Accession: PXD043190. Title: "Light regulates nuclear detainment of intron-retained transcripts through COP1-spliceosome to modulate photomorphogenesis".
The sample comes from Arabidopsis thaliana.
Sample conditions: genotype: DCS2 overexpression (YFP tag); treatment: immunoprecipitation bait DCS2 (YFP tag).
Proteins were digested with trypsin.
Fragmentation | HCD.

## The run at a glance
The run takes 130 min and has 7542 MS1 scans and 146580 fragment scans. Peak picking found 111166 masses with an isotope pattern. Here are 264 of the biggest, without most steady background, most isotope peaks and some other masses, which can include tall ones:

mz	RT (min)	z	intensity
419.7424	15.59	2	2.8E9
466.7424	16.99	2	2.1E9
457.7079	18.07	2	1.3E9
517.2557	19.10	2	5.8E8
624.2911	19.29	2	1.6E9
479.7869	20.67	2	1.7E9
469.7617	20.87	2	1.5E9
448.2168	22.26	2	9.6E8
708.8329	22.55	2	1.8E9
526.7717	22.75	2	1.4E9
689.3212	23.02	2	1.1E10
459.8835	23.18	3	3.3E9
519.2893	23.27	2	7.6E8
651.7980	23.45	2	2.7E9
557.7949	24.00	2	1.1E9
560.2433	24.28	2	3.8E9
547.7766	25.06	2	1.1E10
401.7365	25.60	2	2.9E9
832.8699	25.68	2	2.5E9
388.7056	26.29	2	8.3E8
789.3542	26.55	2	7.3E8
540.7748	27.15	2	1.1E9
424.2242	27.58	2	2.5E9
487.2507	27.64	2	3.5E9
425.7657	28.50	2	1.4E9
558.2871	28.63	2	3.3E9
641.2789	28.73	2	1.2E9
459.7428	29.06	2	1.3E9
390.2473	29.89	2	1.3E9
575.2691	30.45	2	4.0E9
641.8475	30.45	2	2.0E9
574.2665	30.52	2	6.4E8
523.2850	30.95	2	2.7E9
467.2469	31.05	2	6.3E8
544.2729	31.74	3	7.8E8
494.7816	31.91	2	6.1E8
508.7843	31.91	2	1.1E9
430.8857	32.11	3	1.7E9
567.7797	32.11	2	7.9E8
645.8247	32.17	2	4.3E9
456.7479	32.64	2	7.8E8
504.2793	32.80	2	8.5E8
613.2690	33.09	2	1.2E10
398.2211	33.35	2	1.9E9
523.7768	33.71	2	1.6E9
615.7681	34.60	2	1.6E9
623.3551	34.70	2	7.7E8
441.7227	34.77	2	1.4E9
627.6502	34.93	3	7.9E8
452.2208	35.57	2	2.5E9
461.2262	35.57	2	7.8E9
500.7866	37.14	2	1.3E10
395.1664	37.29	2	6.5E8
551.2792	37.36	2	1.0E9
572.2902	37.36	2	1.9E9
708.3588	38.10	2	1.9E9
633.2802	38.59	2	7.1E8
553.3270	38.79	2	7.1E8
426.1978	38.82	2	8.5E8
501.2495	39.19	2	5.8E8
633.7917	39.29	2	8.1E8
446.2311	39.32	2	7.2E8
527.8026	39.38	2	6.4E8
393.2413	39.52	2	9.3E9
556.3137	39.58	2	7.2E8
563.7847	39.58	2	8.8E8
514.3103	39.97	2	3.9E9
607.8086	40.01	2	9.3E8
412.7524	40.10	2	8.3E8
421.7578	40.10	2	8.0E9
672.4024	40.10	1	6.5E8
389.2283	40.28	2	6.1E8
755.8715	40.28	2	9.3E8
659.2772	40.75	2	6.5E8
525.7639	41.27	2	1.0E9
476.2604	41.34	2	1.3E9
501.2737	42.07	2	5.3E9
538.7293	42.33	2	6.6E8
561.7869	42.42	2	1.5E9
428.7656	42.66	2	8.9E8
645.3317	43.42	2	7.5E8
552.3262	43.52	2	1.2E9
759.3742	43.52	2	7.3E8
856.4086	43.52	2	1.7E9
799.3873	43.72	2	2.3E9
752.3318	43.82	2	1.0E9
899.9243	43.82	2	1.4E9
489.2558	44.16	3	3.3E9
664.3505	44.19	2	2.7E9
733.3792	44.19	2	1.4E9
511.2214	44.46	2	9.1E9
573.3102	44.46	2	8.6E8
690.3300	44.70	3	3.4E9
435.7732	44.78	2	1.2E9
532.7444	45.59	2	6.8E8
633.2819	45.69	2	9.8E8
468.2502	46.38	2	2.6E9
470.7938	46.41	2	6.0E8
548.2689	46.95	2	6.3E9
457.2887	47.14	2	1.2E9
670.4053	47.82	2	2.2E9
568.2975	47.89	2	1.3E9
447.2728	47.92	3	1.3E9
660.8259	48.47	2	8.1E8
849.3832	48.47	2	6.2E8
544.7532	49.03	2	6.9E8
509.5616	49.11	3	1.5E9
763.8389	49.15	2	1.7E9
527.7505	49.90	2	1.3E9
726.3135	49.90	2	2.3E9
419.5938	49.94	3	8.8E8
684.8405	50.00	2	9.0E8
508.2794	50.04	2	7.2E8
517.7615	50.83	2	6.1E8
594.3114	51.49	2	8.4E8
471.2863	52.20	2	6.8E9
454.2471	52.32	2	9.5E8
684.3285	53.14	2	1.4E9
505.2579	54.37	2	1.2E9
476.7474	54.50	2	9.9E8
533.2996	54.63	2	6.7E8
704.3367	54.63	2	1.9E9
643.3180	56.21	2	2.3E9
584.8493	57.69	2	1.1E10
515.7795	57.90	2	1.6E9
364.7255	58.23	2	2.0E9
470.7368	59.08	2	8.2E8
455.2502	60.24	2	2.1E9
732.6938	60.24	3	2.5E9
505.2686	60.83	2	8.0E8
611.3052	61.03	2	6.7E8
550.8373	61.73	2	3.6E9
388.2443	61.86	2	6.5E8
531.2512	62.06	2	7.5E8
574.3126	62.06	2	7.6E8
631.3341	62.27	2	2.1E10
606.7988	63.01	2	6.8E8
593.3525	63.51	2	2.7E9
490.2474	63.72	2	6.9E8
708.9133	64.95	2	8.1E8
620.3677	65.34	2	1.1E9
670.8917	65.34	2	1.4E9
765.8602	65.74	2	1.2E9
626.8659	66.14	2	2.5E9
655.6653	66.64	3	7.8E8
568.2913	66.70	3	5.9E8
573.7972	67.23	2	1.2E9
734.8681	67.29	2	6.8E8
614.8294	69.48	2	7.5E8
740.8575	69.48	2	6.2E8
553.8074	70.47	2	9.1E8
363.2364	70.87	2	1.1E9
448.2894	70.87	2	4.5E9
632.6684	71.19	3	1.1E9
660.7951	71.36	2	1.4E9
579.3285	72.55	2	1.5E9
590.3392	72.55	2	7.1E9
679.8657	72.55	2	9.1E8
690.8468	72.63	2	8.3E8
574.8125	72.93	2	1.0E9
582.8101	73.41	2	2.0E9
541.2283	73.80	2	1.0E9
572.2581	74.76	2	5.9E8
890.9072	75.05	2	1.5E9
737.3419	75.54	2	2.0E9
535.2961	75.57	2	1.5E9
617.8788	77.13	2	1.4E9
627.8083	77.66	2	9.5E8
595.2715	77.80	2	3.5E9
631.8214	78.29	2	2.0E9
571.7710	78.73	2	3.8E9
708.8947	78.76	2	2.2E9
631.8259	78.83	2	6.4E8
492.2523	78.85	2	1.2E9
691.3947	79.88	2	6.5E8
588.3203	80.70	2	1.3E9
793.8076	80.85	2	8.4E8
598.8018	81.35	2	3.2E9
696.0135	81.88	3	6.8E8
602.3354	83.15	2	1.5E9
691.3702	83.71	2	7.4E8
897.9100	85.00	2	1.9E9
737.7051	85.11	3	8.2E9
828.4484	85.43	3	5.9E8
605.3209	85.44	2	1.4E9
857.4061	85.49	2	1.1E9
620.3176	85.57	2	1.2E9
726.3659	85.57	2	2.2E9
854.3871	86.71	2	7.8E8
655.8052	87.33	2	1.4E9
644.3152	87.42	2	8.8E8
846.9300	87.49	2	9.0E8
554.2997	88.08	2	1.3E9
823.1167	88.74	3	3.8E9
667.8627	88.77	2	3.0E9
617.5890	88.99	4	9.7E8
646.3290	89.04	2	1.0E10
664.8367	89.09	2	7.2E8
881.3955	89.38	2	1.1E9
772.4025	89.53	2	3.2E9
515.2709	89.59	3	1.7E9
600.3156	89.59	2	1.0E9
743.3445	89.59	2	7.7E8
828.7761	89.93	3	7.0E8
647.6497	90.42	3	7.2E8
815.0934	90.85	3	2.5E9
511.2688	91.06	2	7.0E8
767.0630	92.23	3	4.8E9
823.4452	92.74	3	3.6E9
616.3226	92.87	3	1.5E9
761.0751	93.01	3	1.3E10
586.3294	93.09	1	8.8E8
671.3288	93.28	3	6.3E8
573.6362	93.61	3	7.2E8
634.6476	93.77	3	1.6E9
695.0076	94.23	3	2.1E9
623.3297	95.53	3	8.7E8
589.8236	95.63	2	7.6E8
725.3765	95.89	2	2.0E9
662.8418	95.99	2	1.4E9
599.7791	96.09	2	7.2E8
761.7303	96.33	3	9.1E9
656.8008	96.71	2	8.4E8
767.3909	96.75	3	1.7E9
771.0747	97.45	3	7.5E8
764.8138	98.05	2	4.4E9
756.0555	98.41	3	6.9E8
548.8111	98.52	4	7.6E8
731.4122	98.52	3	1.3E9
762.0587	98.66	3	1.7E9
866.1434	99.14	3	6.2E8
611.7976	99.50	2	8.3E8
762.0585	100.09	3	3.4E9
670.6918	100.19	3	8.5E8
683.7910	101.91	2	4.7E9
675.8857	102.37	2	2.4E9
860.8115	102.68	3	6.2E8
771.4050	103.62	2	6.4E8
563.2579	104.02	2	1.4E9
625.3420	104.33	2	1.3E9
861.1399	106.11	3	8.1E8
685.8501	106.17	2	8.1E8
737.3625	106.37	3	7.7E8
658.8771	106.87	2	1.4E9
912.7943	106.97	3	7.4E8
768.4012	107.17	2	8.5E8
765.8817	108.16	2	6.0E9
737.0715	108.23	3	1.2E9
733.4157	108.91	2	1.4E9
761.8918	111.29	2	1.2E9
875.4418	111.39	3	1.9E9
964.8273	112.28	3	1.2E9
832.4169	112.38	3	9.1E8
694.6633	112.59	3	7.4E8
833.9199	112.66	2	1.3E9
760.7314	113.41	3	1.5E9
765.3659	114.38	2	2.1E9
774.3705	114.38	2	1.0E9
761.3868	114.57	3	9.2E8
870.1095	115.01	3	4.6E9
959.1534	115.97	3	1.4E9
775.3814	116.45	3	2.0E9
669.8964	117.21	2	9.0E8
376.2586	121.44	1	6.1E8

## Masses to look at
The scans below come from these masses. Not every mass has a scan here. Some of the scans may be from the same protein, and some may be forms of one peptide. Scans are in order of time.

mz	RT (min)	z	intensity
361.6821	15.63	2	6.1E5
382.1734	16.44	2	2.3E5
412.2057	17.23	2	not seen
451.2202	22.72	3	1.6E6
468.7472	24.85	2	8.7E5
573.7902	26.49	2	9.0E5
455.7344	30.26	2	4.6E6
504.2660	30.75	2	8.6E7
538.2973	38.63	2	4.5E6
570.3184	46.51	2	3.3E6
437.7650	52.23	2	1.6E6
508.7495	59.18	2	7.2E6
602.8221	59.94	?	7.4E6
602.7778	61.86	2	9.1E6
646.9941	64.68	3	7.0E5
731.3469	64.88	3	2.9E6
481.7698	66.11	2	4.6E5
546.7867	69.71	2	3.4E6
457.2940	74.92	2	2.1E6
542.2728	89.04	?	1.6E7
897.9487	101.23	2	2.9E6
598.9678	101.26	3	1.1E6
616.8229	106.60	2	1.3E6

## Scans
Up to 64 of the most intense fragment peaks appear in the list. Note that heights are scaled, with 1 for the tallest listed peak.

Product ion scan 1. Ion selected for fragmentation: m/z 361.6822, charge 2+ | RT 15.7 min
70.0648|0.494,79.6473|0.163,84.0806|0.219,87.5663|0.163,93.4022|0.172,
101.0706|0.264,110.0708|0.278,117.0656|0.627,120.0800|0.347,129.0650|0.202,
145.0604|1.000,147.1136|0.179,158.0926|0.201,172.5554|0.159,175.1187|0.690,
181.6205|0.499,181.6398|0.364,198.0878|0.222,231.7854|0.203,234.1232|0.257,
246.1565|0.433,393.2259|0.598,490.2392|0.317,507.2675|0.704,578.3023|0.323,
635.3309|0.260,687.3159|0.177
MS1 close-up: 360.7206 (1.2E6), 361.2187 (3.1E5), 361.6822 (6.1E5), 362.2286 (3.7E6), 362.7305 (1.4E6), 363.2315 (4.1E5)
Likeliest peptide: SGANFAR (very high)
Source protein: Photosystem I reaction center subunit N, chloroplastic (PSAN, P49107)
Annotation: y1 175.1187, y2 246.1565, y3 393.2259, y4 507.2675, y5 578.3023, y6 635.3309, b2 145.0604, y1-NH3 158.0926, y4-NH3 490.2392, b3-H2O 198.0878, a2 117.0656, internal-GA-CO 101.0706, internal-GA 129.0650, immonium F 120.0800

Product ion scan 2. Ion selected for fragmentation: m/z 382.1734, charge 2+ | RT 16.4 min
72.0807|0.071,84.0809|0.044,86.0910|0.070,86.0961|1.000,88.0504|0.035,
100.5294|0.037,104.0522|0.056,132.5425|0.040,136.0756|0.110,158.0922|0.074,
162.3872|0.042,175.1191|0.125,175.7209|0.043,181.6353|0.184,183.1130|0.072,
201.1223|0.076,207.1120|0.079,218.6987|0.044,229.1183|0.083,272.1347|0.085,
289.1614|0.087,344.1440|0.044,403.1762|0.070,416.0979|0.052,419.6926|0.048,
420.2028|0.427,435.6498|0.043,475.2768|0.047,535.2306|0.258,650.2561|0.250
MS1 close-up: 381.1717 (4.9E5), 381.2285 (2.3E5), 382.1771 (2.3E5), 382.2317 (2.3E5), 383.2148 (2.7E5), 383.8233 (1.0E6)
Likeliest peptide: IDDMGGR (very high)
Source protein: Heat shock factor-binding protein (HSBP, Q8GW48)
Annotation: y1 175.1191, y3 289.1614, y4 420.2028, y5 535.2306, y6 650.2561, b2 229.1183, b3 344.1440, y1-NH3 158.0922, y3-NH3 272.1347, y4-NH3 403.1762, a2 201.1223, immonium L/I 86.0961, immonium M 104.0522

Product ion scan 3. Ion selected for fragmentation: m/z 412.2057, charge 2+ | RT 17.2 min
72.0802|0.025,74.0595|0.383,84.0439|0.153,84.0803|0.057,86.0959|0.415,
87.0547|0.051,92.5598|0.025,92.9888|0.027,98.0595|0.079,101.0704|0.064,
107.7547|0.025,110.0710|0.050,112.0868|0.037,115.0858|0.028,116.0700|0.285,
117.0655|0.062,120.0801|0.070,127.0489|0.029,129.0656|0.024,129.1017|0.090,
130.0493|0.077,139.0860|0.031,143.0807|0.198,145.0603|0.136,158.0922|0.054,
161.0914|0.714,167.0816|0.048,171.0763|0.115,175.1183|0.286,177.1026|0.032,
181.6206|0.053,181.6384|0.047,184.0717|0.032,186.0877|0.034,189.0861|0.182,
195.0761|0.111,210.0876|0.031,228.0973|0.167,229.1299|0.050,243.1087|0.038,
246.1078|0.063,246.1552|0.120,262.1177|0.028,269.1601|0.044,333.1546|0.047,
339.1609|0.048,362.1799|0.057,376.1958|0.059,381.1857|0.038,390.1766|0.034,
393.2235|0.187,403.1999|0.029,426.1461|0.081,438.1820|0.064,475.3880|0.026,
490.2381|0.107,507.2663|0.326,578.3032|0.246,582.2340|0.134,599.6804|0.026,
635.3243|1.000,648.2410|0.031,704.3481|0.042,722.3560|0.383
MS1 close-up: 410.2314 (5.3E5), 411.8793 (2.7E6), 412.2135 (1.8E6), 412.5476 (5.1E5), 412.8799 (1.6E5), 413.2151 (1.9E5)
Compared with scan 1, this peptide measures about 101.05 Da heavier. The peaks in common include that scan's y1, y2, y3, y4, y5 and y6. Moved by the same mass: scan 1's b2 to 246.1078 (b3 here).
Likeliest peptide: TSGANFAR (very high)
Source protein: Photosystem I reaction center subunit N, chloroplastic (PSAN, P49107)
Annotation: y1 175.1183, y2 246.1552, y3 393.2235, y4 507.2663, y5 578.3032, y6 635.3243, y7 722.3560, b2 189.0861, b3 246.1078, y1-NH3 158.0922, y2-NH3 229.1299, y3-NH3 376.1958, y4-NH3 490.2381, y7-H2O 704.3481, b2-H2O 171.0763, b3-H2O 228.0973, a1 74.0595, a2 161.0914, p-H2O²⁺ 403.1999, internal-GA-CO 101.0704, internal-SG-CO 117.0655, internal-SG-H2O 127.0489, internal-GA 129.0656, internal-SG 145.0603, internal-AN 186.0877, internal-GAN 243.1087, internal-NF 262.1177, internal-ANF 333.1546, internal-GANF 390.1766, immonium N 87.0547, immonium R-NH3 112.0868, immonium F 120.0801

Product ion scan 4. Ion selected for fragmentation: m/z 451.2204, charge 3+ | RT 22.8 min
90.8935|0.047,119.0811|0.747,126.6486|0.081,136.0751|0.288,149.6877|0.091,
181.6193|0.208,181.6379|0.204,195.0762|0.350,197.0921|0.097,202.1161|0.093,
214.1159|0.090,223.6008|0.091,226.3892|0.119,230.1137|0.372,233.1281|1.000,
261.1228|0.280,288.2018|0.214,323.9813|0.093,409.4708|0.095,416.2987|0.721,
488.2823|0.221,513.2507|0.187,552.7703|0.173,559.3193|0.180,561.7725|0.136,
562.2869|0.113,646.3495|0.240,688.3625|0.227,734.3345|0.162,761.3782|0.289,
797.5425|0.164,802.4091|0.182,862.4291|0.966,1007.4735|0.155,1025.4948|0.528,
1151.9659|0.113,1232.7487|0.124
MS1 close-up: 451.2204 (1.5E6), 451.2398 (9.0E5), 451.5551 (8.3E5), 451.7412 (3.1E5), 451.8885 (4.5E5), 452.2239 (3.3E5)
Likeliest peptide: TQPYTDDDIRK (very high)
Source protein: RuvB-like helicase (AT9943_LOCUS23344, A0A7G2FL66)
Annotation: y3 416.2987, y5 646.3495, y6 761.3782, y7 862.4291, y8 1025.4948, y8²⁺ 513.2507, y9²⁺ 561.7725, b2 230.1137, y8-H2O 1007.4735, y9-H2O²⁺ 552.7703, a2 202.1161, internal-PY-CO 233.1281, internal-PY 261.1228, immonium Y 136.0751

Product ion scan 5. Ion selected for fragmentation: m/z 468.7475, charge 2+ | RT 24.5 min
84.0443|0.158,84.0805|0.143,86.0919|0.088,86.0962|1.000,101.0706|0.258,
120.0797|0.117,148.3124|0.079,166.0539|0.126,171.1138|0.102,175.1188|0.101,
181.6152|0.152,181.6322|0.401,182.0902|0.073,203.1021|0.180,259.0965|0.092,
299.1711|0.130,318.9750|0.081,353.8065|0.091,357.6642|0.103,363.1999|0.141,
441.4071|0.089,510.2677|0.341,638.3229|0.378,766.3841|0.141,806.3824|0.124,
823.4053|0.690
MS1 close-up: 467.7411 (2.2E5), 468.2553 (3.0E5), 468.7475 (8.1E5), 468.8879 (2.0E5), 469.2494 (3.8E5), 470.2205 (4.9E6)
Likeliest peptide: IGQQFSTR (very high)
Source protein: Protein ACTIVITY OF BC1 COMPLEX KINASE 8, chloroplastic (ABC1K8, Q93Y08)
Annotation: y1 175.1188, y3 363.1999, y4 510.2677, y5 638.3229, y6 766.3841, y7 823.4053, b2 171.1138, b3 299.1711, y7-NH3 806.3824, immonium Q-NH3 84.0443, immonium L/I 86.0962, immonium Q 101.0706, immonium F 120.0797

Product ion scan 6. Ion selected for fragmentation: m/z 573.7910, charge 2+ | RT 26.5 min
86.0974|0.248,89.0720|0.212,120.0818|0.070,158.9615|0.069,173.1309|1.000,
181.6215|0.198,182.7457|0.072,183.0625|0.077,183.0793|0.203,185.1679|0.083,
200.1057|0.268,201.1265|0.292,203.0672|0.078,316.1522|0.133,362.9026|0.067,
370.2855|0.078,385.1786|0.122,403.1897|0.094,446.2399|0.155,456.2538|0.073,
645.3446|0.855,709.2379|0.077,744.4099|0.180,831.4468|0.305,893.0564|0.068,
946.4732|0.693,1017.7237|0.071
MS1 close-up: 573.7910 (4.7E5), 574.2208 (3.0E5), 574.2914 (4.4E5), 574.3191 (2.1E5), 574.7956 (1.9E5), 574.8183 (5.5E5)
Likeliest peptide: SIDSVAQSPSR (high)
Source protein: ATP-dependent Clp protease proteolytic subunit 3, chloroplastic (CLPP3, Q9SXJ6)
Annotation: y4 446.2399, y6 645.3446, y7 744.4099, y8 831.4468, y9 946.4732, b2 201.1265, b3 316.1522, b4 403.1897, b4-H2O 385.1786, a2 173.1309, internal-AQ 200.1057, internal-DS 203.0672, immonium L/I 86.0974

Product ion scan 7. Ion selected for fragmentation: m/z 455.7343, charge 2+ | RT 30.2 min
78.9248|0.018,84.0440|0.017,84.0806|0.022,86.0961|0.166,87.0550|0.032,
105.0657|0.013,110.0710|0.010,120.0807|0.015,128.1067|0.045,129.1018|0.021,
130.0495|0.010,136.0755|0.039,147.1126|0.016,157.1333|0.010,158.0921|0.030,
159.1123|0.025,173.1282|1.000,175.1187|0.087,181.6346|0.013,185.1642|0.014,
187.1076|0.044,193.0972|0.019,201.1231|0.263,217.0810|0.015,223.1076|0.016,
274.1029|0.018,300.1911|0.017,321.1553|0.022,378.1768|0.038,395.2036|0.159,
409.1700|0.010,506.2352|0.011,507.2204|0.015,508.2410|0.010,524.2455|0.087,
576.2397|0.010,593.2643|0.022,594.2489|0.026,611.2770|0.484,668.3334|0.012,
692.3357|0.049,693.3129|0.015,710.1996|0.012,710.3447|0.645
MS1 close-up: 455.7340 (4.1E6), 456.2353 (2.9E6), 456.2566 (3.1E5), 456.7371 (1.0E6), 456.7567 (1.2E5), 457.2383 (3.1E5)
Likeliest peptide: SIVSEGYR (very high)
Source protein: Cold shock protein 1 (CSP1, O65639)
Annotation: y1 175.1187, y3 395.2036, y4 524.2455, y5 611.2770, y6 710.3447, b2 201.1231, b3 300.1911, y1-NH3 158.0921, y2-NH3 321.1553, y3-NH3 378.1768, y4-H2O 506.2352, y4-NH3 507.2204, y5-H2O 593.2643, y5-NH3 594.2489, y6-H2O 692.3357, y6-NH3 693.3129, a2 173.1282, internal-VS-CO 159.1123, internal-VS 187.1076, internal-SE 217.0810, internal-SEG 274.1029, immonium E-H2O 84.0440, immonium L/I 86.0961, immonium Y 136.0755

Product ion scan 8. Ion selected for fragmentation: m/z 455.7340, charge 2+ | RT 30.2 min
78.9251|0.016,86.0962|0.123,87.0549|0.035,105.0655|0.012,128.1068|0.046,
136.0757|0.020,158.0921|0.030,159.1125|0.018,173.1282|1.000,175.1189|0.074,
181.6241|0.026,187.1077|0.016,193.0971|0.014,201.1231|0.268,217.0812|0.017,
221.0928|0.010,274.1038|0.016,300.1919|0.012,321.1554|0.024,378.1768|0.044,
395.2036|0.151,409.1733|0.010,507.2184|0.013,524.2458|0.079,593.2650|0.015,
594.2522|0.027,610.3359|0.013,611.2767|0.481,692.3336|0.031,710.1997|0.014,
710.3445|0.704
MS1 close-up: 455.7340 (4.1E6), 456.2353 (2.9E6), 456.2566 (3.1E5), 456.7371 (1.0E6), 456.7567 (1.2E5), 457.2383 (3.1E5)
Same precursor as scan 7 and at about the same time. Recurring here: scan 7's b2, b3, y1, y3, y4, y5 and y6.
Likeliest peptide: SIVSEGYR (very high)
Source protein: Cold shock protein 1 (CSP1, O65639)
Annotation: y1 175.1189, y3 395.2036, y4 524.2458, y5 611.2767, y6 710.3445, b2 201.1231, b3 300.1919, y1-NH3 158.0921, y2-NH3 321.1554, y3-NH3 378.1768, y4-NH3 507.2184, y5-H2O 593.2650, y5-NH3 594.2522, y6-H2O 692.3336, a2 173.1282, internal-VS-CO 159.1125, internal-VS 187.1077, internal-GY-CO 193.0971, internal-SE 217.0812, internal-GY 221.0928, internal-SEG 274.1038, immonium L/I 86.0962, immonium Y 136.0757

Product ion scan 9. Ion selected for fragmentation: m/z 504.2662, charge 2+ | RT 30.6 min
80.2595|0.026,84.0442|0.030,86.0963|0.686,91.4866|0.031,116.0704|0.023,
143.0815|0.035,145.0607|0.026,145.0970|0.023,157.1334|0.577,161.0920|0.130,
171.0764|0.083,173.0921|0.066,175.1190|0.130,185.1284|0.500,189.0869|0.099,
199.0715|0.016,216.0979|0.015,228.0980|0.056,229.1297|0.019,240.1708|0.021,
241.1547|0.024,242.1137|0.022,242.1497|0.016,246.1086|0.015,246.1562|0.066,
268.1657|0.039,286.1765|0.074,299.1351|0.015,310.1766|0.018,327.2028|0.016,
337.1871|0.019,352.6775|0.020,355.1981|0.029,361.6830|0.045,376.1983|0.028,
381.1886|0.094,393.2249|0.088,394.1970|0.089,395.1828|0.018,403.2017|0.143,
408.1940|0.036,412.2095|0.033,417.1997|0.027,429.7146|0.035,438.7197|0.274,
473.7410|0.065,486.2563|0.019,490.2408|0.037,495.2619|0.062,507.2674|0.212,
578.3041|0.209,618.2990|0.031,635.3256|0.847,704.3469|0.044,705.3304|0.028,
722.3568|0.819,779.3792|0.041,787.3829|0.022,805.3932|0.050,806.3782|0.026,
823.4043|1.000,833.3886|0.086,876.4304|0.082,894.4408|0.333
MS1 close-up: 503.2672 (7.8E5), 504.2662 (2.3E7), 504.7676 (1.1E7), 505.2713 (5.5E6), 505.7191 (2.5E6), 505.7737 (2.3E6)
Against scan 3, this peptide measures about 184.12 Da heavier. Shared peaks include scan 3's y1, y2, y3, y4, y5, y6 and y7.
Likeliest peptide: LATSGANFAR (very high)
Source protein: Photosystem I reaction center subunit N, chloroplastic (PSAN, P49107)
Annotation: y1 175.1190, y2 246.1562, y3 393.2249, y4 507.2674, y5 578.3041, y6 635.3256, y7 722.3568, y7²⁺ 361.6830, y8 823.4043, y8²⁺ 412.2095, y9 894.4408, b2 185.1284, b3 286.1765, y2-NH3 229.1297, y3-NH3 376.1983, y4-NH3 490.2408, y6-NH3 618.2990, y7-H2O 704.3469, y7-NH3 705.3304, y7-H2O²⁺ 352.6775, y8-H2O 805.3932, y8-NH3 806.3782, y8-H2O²⁺ 403.2017, y9-H2O 876.4304, y9-H2O²⁺ 438.7197, b3-H2O 268.1657, b4-H2O 355.1981, a2 157.1334, p-H2O²⁺ 495.2619, internal-SG 145.0607, internal-AT-CO 145.0970, internal-TS-CO 161.0920, internal-TS-H2O 171.0764, internal-AT 173.0921, internal-TS 189.0869, internal-SGA 216.0979, internal-TSG-H2O 228.0980, internal-TSG 246.1086, immonium L/I 86.0963

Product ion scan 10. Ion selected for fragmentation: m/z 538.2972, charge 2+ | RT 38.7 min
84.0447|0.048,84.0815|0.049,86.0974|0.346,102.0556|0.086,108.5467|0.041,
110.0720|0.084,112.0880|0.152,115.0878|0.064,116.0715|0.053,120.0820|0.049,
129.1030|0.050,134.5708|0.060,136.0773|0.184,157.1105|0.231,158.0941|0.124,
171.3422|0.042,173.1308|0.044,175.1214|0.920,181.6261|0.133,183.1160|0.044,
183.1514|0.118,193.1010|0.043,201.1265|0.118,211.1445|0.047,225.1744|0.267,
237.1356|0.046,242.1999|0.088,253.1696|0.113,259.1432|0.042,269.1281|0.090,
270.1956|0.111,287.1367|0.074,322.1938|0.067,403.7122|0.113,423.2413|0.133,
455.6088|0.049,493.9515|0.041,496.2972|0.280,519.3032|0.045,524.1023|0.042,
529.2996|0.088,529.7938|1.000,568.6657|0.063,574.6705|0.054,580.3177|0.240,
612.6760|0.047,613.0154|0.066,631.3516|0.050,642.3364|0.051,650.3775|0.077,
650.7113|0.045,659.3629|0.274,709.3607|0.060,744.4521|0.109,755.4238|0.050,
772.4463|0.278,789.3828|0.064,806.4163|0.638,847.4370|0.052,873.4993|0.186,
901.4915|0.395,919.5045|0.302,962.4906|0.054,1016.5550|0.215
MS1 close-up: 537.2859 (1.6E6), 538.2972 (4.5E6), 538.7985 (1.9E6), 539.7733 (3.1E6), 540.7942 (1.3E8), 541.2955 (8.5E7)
Likeliest peptide: RLPEYLER (very high)
Source protein: Probable inactive ATP-dependent zinc metalloprotease FTSHI 2, chloroplastic (FTSHI2, A8MPR5)
Annotation: y1 175.1214, y4 580.3177, y5 709.3607, y6 806.4163, y6²⁺ 403.7122, y7 919.5045, b2 270.1956, b4 496.2972, b5 659.3629, b6 772.4463, b7 901.4915, y1-H2O 157.1105, y1-NH3 158.0941, y2-NH3 287.1367, y6-NH3 789.3828, b2-NH3 253.1696, b5-NH3 642.3364, b6-NH3 755.4238, a2 242.1999, a6 744.4521, a7 873.4993, p-H2O²⁺ 529.2996, p-NH3²⁺ 529.7938, immonium E-H2O 84.0447, immonium L/I 86.0974, immonium E 102.0556, immonium R-NH3 112.0880, immonium Y 136.0773

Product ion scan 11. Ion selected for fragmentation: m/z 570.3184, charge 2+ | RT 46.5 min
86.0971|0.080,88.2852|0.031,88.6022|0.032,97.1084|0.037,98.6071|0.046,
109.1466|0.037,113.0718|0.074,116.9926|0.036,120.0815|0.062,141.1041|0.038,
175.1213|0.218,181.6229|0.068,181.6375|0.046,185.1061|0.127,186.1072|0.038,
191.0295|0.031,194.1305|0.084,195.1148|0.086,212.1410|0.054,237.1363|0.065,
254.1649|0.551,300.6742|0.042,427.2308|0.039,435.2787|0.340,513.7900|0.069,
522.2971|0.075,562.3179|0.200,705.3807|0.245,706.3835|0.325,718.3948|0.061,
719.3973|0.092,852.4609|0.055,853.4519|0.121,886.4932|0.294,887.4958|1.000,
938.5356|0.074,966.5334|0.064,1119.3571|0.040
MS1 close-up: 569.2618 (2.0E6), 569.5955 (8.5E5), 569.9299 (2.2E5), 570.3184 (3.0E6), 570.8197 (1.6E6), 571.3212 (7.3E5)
Likeliest peptide: no peptide assigned

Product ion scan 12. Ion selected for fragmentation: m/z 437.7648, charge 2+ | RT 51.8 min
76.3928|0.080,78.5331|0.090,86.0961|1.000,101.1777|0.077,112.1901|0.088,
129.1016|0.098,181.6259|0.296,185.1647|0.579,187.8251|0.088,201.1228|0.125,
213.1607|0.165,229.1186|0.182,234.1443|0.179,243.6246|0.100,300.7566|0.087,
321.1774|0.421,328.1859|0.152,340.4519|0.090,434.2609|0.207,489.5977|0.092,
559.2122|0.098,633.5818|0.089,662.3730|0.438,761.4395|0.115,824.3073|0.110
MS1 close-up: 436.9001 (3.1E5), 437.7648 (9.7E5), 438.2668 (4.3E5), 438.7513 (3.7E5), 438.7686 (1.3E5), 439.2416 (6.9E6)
Likeliest peptide: LVDLISSK (high) / VLDIISSK (very low)
Source protein: hypothetical protein (AT9943_LOCUS3775, A0A7G2E1W3)
Annotation under the best match: y2 234.1443, y3 321.1774, y4 434.2609, y6 662.3730, y7 761.4395, b2 213.1607, b3 328.1859, y1-H2O 129.1016, a2 185.1647, internal-IS 201.1228, internal-DL 229.1186, immonium L/I 86.0961

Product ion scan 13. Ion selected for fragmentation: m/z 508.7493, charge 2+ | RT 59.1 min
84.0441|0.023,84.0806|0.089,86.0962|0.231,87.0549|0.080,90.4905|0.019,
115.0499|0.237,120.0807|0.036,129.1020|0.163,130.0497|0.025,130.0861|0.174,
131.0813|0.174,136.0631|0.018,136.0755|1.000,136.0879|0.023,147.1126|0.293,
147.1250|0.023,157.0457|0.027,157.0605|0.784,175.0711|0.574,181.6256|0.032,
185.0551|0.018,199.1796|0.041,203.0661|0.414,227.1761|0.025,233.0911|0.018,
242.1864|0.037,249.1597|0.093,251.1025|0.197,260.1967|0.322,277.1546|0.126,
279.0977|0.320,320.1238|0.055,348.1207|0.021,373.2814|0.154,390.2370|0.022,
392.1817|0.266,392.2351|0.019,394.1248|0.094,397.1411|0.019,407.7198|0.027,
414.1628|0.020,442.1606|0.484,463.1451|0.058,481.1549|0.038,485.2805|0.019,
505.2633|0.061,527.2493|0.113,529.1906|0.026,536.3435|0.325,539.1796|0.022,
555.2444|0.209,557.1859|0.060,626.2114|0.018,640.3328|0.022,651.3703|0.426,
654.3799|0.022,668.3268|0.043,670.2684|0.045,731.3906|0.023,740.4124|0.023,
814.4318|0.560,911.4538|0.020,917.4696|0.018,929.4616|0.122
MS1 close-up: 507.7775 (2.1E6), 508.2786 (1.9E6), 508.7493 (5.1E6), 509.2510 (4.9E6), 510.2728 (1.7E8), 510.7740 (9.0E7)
Likeliest peptide: SDYDYLIK (very high)
Source protein: Ras-related protein RABE1d (RABE1D, Q9LZD4) (or a close relative)
Annotation: y1 147.1126, y2 260.1967, y3 373.2814, y4 536.3435, y5 651.3703, y6 814.4318, y6²⁺ 407.7198, y7 929.4616, b2 203.0661, b4 481.1549, y1-H2O 129.1020, y1-NH3 130.0861, y2-H2O 242.1864, y7-H2O 911.4538, b2-H2O 185.0551, b3-H2O 348.1207, b4-H2O 463.1451, b5-H2O 626.2114, a2 175.0711, internal-LI-CO 199.1796, internal-LI 227.1761, internal-YL-CO 249.1597, internal-DY-CO 251.1025, internal-YL 277.1546, internal-DY 279.0977, internal-YLI 390.2370, internal-DYL 392.1817, internal-DYD 394.1248, internal-YDY 442.1606, internal-DYLI 505.2633, internal-YDYL 555.2444, internal-DYDY 557.1859, immonium K-NH3 84.0806, immonium L/I 86.0962, immonium Y 136.0755

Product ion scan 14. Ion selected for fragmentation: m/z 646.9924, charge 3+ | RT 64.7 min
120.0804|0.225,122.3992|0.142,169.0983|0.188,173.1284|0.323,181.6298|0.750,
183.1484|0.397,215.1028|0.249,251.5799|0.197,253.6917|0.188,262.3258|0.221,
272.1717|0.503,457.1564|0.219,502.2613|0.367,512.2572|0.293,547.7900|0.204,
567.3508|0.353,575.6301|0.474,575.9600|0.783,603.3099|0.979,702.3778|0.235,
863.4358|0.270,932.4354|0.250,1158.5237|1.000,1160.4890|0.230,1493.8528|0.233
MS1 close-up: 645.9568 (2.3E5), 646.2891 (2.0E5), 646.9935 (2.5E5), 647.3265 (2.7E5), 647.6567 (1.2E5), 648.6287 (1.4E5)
Likeliest peptide: VDPIDKIPEDDVTTEPR (high)
Source protein: cDNA-5-encoded protein (Q38810)
Annotation: y2 272.1717, y4 502.2613, y5 603.3099, y6 702.3778, y8 932.4354, y10 1158.5237, y15³⁺ 575.6301, b2 215.1028, internal-PEDD 457.1564, internal-PIDKI 567.3508, y15³⁺ 13C 575.9600

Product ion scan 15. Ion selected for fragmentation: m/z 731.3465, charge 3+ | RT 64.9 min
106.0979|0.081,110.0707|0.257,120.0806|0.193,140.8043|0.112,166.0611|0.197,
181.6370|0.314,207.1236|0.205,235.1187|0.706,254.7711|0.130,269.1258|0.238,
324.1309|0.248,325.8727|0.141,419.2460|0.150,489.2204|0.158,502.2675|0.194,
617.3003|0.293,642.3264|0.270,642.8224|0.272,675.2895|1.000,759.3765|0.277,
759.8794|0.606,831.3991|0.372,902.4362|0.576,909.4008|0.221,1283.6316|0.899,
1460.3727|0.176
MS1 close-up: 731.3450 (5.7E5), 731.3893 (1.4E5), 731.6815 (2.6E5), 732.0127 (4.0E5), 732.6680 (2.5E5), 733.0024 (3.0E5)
Likeliest peptide: GFFHADPHPGNIAVDDVNGGR (high)
Source protein: Protein ACTIVITY OF BC1 COMPLEX KINASE 8, chloroplastic (ABC1K8, Q93Y08)
Annotation: y5 502.2675, y6 617.3003, y8 831.3991, y9 902.4362, y13 1283.6316, y13²⁺ 642.3264, y15²⁺ 759.3765, b4 489.2204, b6 675.2895, b8 909.4008, internal-PH-CO 207.1236, internal-PH 235.1187, internal-PGN 269.1258, internal-HAD 324.1309, immonium H 110.0707, immonium F 120.0806, y13²⁺ 13C 642.8224

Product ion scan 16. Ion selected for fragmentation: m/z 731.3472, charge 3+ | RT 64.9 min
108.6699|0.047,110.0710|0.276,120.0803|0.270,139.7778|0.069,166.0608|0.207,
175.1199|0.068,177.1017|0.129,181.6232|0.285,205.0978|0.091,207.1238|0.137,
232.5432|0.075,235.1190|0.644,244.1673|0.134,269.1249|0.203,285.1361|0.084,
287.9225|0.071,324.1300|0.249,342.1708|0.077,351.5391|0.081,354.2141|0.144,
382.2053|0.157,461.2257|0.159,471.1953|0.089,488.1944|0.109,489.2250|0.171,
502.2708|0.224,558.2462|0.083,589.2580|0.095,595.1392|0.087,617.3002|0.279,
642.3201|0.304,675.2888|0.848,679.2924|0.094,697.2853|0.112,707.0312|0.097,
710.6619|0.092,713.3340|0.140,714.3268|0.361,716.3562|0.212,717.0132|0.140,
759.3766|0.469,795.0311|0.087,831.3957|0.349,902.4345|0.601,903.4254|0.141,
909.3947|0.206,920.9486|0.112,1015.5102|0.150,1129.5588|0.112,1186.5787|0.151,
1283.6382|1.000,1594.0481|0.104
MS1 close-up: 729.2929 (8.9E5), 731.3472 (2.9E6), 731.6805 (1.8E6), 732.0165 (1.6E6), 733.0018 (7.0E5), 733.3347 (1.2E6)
The same precursor as scan 15 and at about the same time. The peaks in common include that scan's b8, y5, y6, y8, y9, y13, y13²⁺ and y15²⁺.
Likeliest peptide: GFFHADPHPGNIAVDDVNGGR (very high)
Source protein: Protein ACTIVITY OF BC1 COMPLEX KINASE 8, chloroplastic (ABC1K8, Q93Y08)
Annotation: y1 175.1199, y5 502.2708, y6 617.3002, y8 831.3957, y9 902.4345, y10 1015.5102, y11 1129.5588, y12 1186.5787, y13 1283.6382, y13²⁺ 642.3201, y15²⁺ 759.3766, y18²⁺ 920.9486, b2 205.0978, b4 489.2250, b6 675.2888, b8 909.3947, b11²⁺ 589.2580, y7-H2O 714.3268, a2 177.1017, internal-PH-CO 207.1238, internal-PH 235.1190, internal-PGN 269.1249, internal-FH 285.1361, internal-HAD 324.1300, internal-PGNI 382.2053, internal-FHAD 471.1953, immonium H 110.0710, immonium F 120.0803

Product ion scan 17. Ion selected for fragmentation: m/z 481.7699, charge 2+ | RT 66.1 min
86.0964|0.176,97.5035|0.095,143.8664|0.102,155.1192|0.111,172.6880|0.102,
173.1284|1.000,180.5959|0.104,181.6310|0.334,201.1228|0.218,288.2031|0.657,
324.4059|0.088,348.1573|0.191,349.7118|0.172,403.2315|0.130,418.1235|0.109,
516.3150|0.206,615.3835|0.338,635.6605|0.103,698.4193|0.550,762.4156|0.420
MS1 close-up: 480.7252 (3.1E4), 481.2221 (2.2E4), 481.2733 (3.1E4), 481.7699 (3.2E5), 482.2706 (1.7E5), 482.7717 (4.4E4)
Likeliest peptide: SIM[Oxidation]VIDLR (very high)
Source protein: Leucine-rich repeat protein kinase family protein (SIF3, F4IB63)
Annotation: y2 288.2031, y3 403.2315, y4 516.3150, y5 615.3835, y6 762.4156, b2 201.1228, b3 348.1573, y6-CH4SO 698.4193, a2 173.1284, immonium L/I 86.0964

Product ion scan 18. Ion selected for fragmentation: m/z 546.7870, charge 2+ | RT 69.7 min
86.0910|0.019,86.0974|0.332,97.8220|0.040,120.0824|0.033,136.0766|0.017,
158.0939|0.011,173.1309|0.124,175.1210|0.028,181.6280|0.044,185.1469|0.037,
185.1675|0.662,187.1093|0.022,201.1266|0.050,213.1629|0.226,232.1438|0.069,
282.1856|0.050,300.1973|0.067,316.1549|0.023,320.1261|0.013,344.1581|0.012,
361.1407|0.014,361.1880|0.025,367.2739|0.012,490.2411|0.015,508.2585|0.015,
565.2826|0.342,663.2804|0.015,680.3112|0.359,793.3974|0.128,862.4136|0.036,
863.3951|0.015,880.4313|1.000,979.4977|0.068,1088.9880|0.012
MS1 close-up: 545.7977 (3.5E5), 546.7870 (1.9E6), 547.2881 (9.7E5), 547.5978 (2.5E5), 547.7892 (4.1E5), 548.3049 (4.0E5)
Likeliest peptide: LVSLDGFEGR (very high)
Source protein: Probable inactive ATP-dependent zinc metalloprotease FTSHI 2, chloroplastic (FTSHI2, A8MPR5)
Annotation: y1 175.1210, y2 232.1438, y3 361.1880, y4 508.2585, y5 565.2826, y6 680.3112, y7 793.3974, y8 880.4313, y9 979.4977, b2 213.1629, b3 300.1973, y1-NH3 158.0939, y3-NH3 344.1581, y4-H2O 490.2411, y6-NH3 663.2804, y8-H2O 862.4136, y8-NH3 863.3951, b3-H2O 282.1856, a2 185.1675, internal-SL-CO 173.1309, internal-VS 187.1093, internal-SL 201.1266, internal-SLD 316.1549, internal-DGF 320.1261, immonium L/I 86.0974, immonium F 120.0824

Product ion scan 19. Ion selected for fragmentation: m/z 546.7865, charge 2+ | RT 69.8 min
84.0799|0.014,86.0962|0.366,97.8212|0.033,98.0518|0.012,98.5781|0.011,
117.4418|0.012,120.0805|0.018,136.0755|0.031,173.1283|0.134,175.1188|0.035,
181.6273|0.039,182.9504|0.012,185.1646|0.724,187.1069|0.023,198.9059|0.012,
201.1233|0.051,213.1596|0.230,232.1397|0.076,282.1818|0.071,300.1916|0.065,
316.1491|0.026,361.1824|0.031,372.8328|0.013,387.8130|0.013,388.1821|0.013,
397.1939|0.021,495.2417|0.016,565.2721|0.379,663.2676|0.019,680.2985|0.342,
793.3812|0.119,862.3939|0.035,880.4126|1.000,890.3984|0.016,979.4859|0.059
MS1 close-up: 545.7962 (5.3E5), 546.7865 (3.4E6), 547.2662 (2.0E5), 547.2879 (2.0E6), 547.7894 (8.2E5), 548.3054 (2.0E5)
The same precursor as scan 18 and at about the same time. Shared peaks include that scan's y1, y2, y3, y5, y6, y7, y8 and y9.
Likeliest peptide: LVSLDGFEGR (very high)
Source protein: Probable inactive ATP-dependent zinc metalloprotease FTSHI 2, chloroplastic (FTSHI2, A8MPR5)
Annotation: y1 175.1188, y2 232.1397, y3 361.1824, y5 565.2721, y6 680.2985, y7 793.3812, y7²⁺ 397.1939, y8 880.4126, y9 979.4859, b2 213.1596, b3 300.1916, y6-NH3 663.2676, b3-H2O 282.1818, a2 185.1646, internal-SL-CO 173.1283, internal-VS 187.1069, internal-SL 201.1233, internal-SLD 316.1491, immonium L/I 86.0962, immonium F 120.0805

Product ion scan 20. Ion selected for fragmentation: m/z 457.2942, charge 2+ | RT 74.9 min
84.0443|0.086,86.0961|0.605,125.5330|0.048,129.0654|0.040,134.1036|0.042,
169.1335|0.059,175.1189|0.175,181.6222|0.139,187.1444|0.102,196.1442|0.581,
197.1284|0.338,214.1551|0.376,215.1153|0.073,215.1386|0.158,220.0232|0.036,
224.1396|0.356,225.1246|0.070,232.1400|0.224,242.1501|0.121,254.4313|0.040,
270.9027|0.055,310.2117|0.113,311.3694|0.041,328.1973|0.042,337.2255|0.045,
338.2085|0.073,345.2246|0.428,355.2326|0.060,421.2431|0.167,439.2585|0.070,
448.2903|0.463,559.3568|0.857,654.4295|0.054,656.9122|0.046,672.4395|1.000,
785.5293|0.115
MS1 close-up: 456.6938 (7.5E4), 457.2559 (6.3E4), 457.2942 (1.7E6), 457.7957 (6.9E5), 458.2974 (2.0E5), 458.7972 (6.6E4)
Likeliest peptide: QLLTLIGR (very high)
Source protein: RuvB-like helicase (AT9943_LOCUS23344, A0A7G2FL66)
Annotation: y1 175.1189, y2 232.1400, y3 345.2246, y5 559.3568, y6 672.4395, y7 785.5293, b2 242.1501, b3 355.2326, y2-NH3 215.1153, y3-NH3 328.1973, y6-H2O 654.4295, b2-H2O 224.1396, b2-NH3 225.1246, b3-H2O 337.2255, b3-NH3 338.2085, b4-NH3 439.2585, a2 214.1551, p-H2O²⁺ 448.2903, internal-LT-CO 187.1444, internal-LT-H2O 197.1284, internal-LT 215.1386, immonium Q-NH3 84.0443, immonium L/I 86.0961

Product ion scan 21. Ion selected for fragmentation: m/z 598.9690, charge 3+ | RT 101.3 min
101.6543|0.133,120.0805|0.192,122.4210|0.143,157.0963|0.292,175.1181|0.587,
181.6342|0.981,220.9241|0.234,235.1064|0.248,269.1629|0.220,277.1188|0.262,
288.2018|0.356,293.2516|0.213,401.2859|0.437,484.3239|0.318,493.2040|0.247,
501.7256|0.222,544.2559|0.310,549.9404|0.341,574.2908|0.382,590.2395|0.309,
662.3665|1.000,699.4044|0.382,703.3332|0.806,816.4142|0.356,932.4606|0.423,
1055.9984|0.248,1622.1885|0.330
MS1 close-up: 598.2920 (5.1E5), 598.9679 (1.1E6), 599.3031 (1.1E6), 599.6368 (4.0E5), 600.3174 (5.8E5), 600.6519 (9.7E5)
Likeliest peptide: LPSFEELDTTNM[Oxidation]LLR (very high)
Source protein: ATP-dependent Clp protease proteolytic subunit 3, chloroplastic (CLPP3, Q9SXJ6)
Annotation: y1 175.1181, y2 288.2018, y3 401.2859, y5 662.3665, b5 574.2908, b6 703.3332, b7 816.4142, y4-CH4SO 484.3239, internal-SF 235.1064, internal-FE 277.1188, immonium F 120.0805

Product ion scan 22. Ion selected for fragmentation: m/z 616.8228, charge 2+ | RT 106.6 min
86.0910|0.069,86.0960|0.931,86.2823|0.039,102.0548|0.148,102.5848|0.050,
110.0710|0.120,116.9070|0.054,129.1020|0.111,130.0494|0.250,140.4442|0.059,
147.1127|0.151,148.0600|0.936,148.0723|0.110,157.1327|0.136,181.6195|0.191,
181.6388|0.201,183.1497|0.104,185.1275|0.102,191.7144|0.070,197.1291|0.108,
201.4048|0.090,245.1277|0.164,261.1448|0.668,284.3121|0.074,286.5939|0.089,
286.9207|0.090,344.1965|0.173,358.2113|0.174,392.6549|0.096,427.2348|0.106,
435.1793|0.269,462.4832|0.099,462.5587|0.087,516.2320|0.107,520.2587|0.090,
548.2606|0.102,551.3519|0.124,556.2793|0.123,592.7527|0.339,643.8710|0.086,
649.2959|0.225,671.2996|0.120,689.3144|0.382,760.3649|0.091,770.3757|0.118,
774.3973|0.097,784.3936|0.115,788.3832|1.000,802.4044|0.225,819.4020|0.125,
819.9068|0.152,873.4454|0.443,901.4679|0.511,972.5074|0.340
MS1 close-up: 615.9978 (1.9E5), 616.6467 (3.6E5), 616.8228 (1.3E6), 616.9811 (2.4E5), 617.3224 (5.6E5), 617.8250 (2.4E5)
Likeliest peptide: VPFISEDIALE (very high)
Source protein: Photosystem I reaction center subunit N, chloroplastic (PSAN, P49107)
Annotation: y1 148.0600, y2 261.1448, b2 197.1291, b3 344.1965, b7 788.3832, b8 901.4679, b9 972.5074, y1-H2O 130.0494, b7-H2O 770.3757, internal-IA-CO 157.1327, internal-IA 185.1275, internal-PF 245.1277, internal-PFI 358.2113, internal-PFISED 689.3144, immonium L/I 86.0960, immonium E 102.0548

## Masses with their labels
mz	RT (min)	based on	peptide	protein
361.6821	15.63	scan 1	SGANFAR	PSAN
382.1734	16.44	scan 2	IDDMGGR	HSBP
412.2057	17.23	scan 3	TSGANFAR	PSAN
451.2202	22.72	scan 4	TQPYTDDDIRK	RuvB-like helicase (A0A7G2FL66)
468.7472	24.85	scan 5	IGQQFSTR	ABC1K8
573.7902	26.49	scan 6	SIDSVAQSPSR	CLPP3
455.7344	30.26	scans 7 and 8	SIVSEGYR	CSP1
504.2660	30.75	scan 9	LATSGANFAR	PSAN
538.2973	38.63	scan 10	RLPEYLER	FTSHI2
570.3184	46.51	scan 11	not assigned	-
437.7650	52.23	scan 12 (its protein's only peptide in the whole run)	LVDLISSK	hypothetical protein (A0A7G2E1W3) (rests on one peptide)
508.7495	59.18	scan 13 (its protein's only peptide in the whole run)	SDYDYLIK	RABE1D (or a close relative) (rests on one peptide)
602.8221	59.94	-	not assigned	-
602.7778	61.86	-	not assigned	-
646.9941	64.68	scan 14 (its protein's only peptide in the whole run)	VDPIDKIPEDDVTTEPR	cDNA-5-encoded protein (Q38810) (rests on one peptide)
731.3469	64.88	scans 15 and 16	GFFHADPHPGNIAVDDVNGGR	ABC1K8
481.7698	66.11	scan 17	SIM[Oxidation]VIDLR	SIF3
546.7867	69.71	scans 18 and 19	LVSLDGFEGR	FTSHI2
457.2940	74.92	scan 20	QLLTLIGR	RuvB-like helicase (A0A7G2FL66)
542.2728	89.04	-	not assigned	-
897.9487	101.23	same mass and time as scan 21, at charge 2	LPSFEELDTTNM[Oxidation]LLR	CLPP3
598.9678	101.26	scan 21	LPSFEELDTTNM[Oxidation]LLR	CLPP3
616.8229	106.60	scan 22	VPFISEDIALE	PSAN

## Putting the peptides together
- Scans 1, 3, 9 and 22: 4 peptides of Photosystem I reaction center subunit N, chloroplastic (PSAN, P49107). These scans cover residues 108-117 and 144-154 of its 171 residues.
- Scans 4 and 20: 2 peptides of RuvB-like helicase (AT9943_LOCUS23344, A0A7G2FL66). These scans cover residues 333-343 and 362-369 of its 570 residues.
- Scans 5, 15 and 16: 2 peptides of Protein ACTIVITY OF BC1 COMPLEX KINASE 8, chloroplastic (ABC1K8, Q93Y08). These scans cover residues 236-243 and 447-467 of its 761 residues.
- Scans 6 and 21: 2 peptides of ATP-dependent Clp protease proteolytic subunit 3, chloroplastic (CLPP3, Q9SXJ6). These scans cover residues 67-92 of its 309 residues.
- Scans 10, 18 and 19: 2 peptides of Probable inactive ATP-dependent zinc metalloprotease FTSHI 2, chloroplastic (FTSHI2, A8MPR5). These scans cover residues 396-403 and 537-546 of its 876 residues.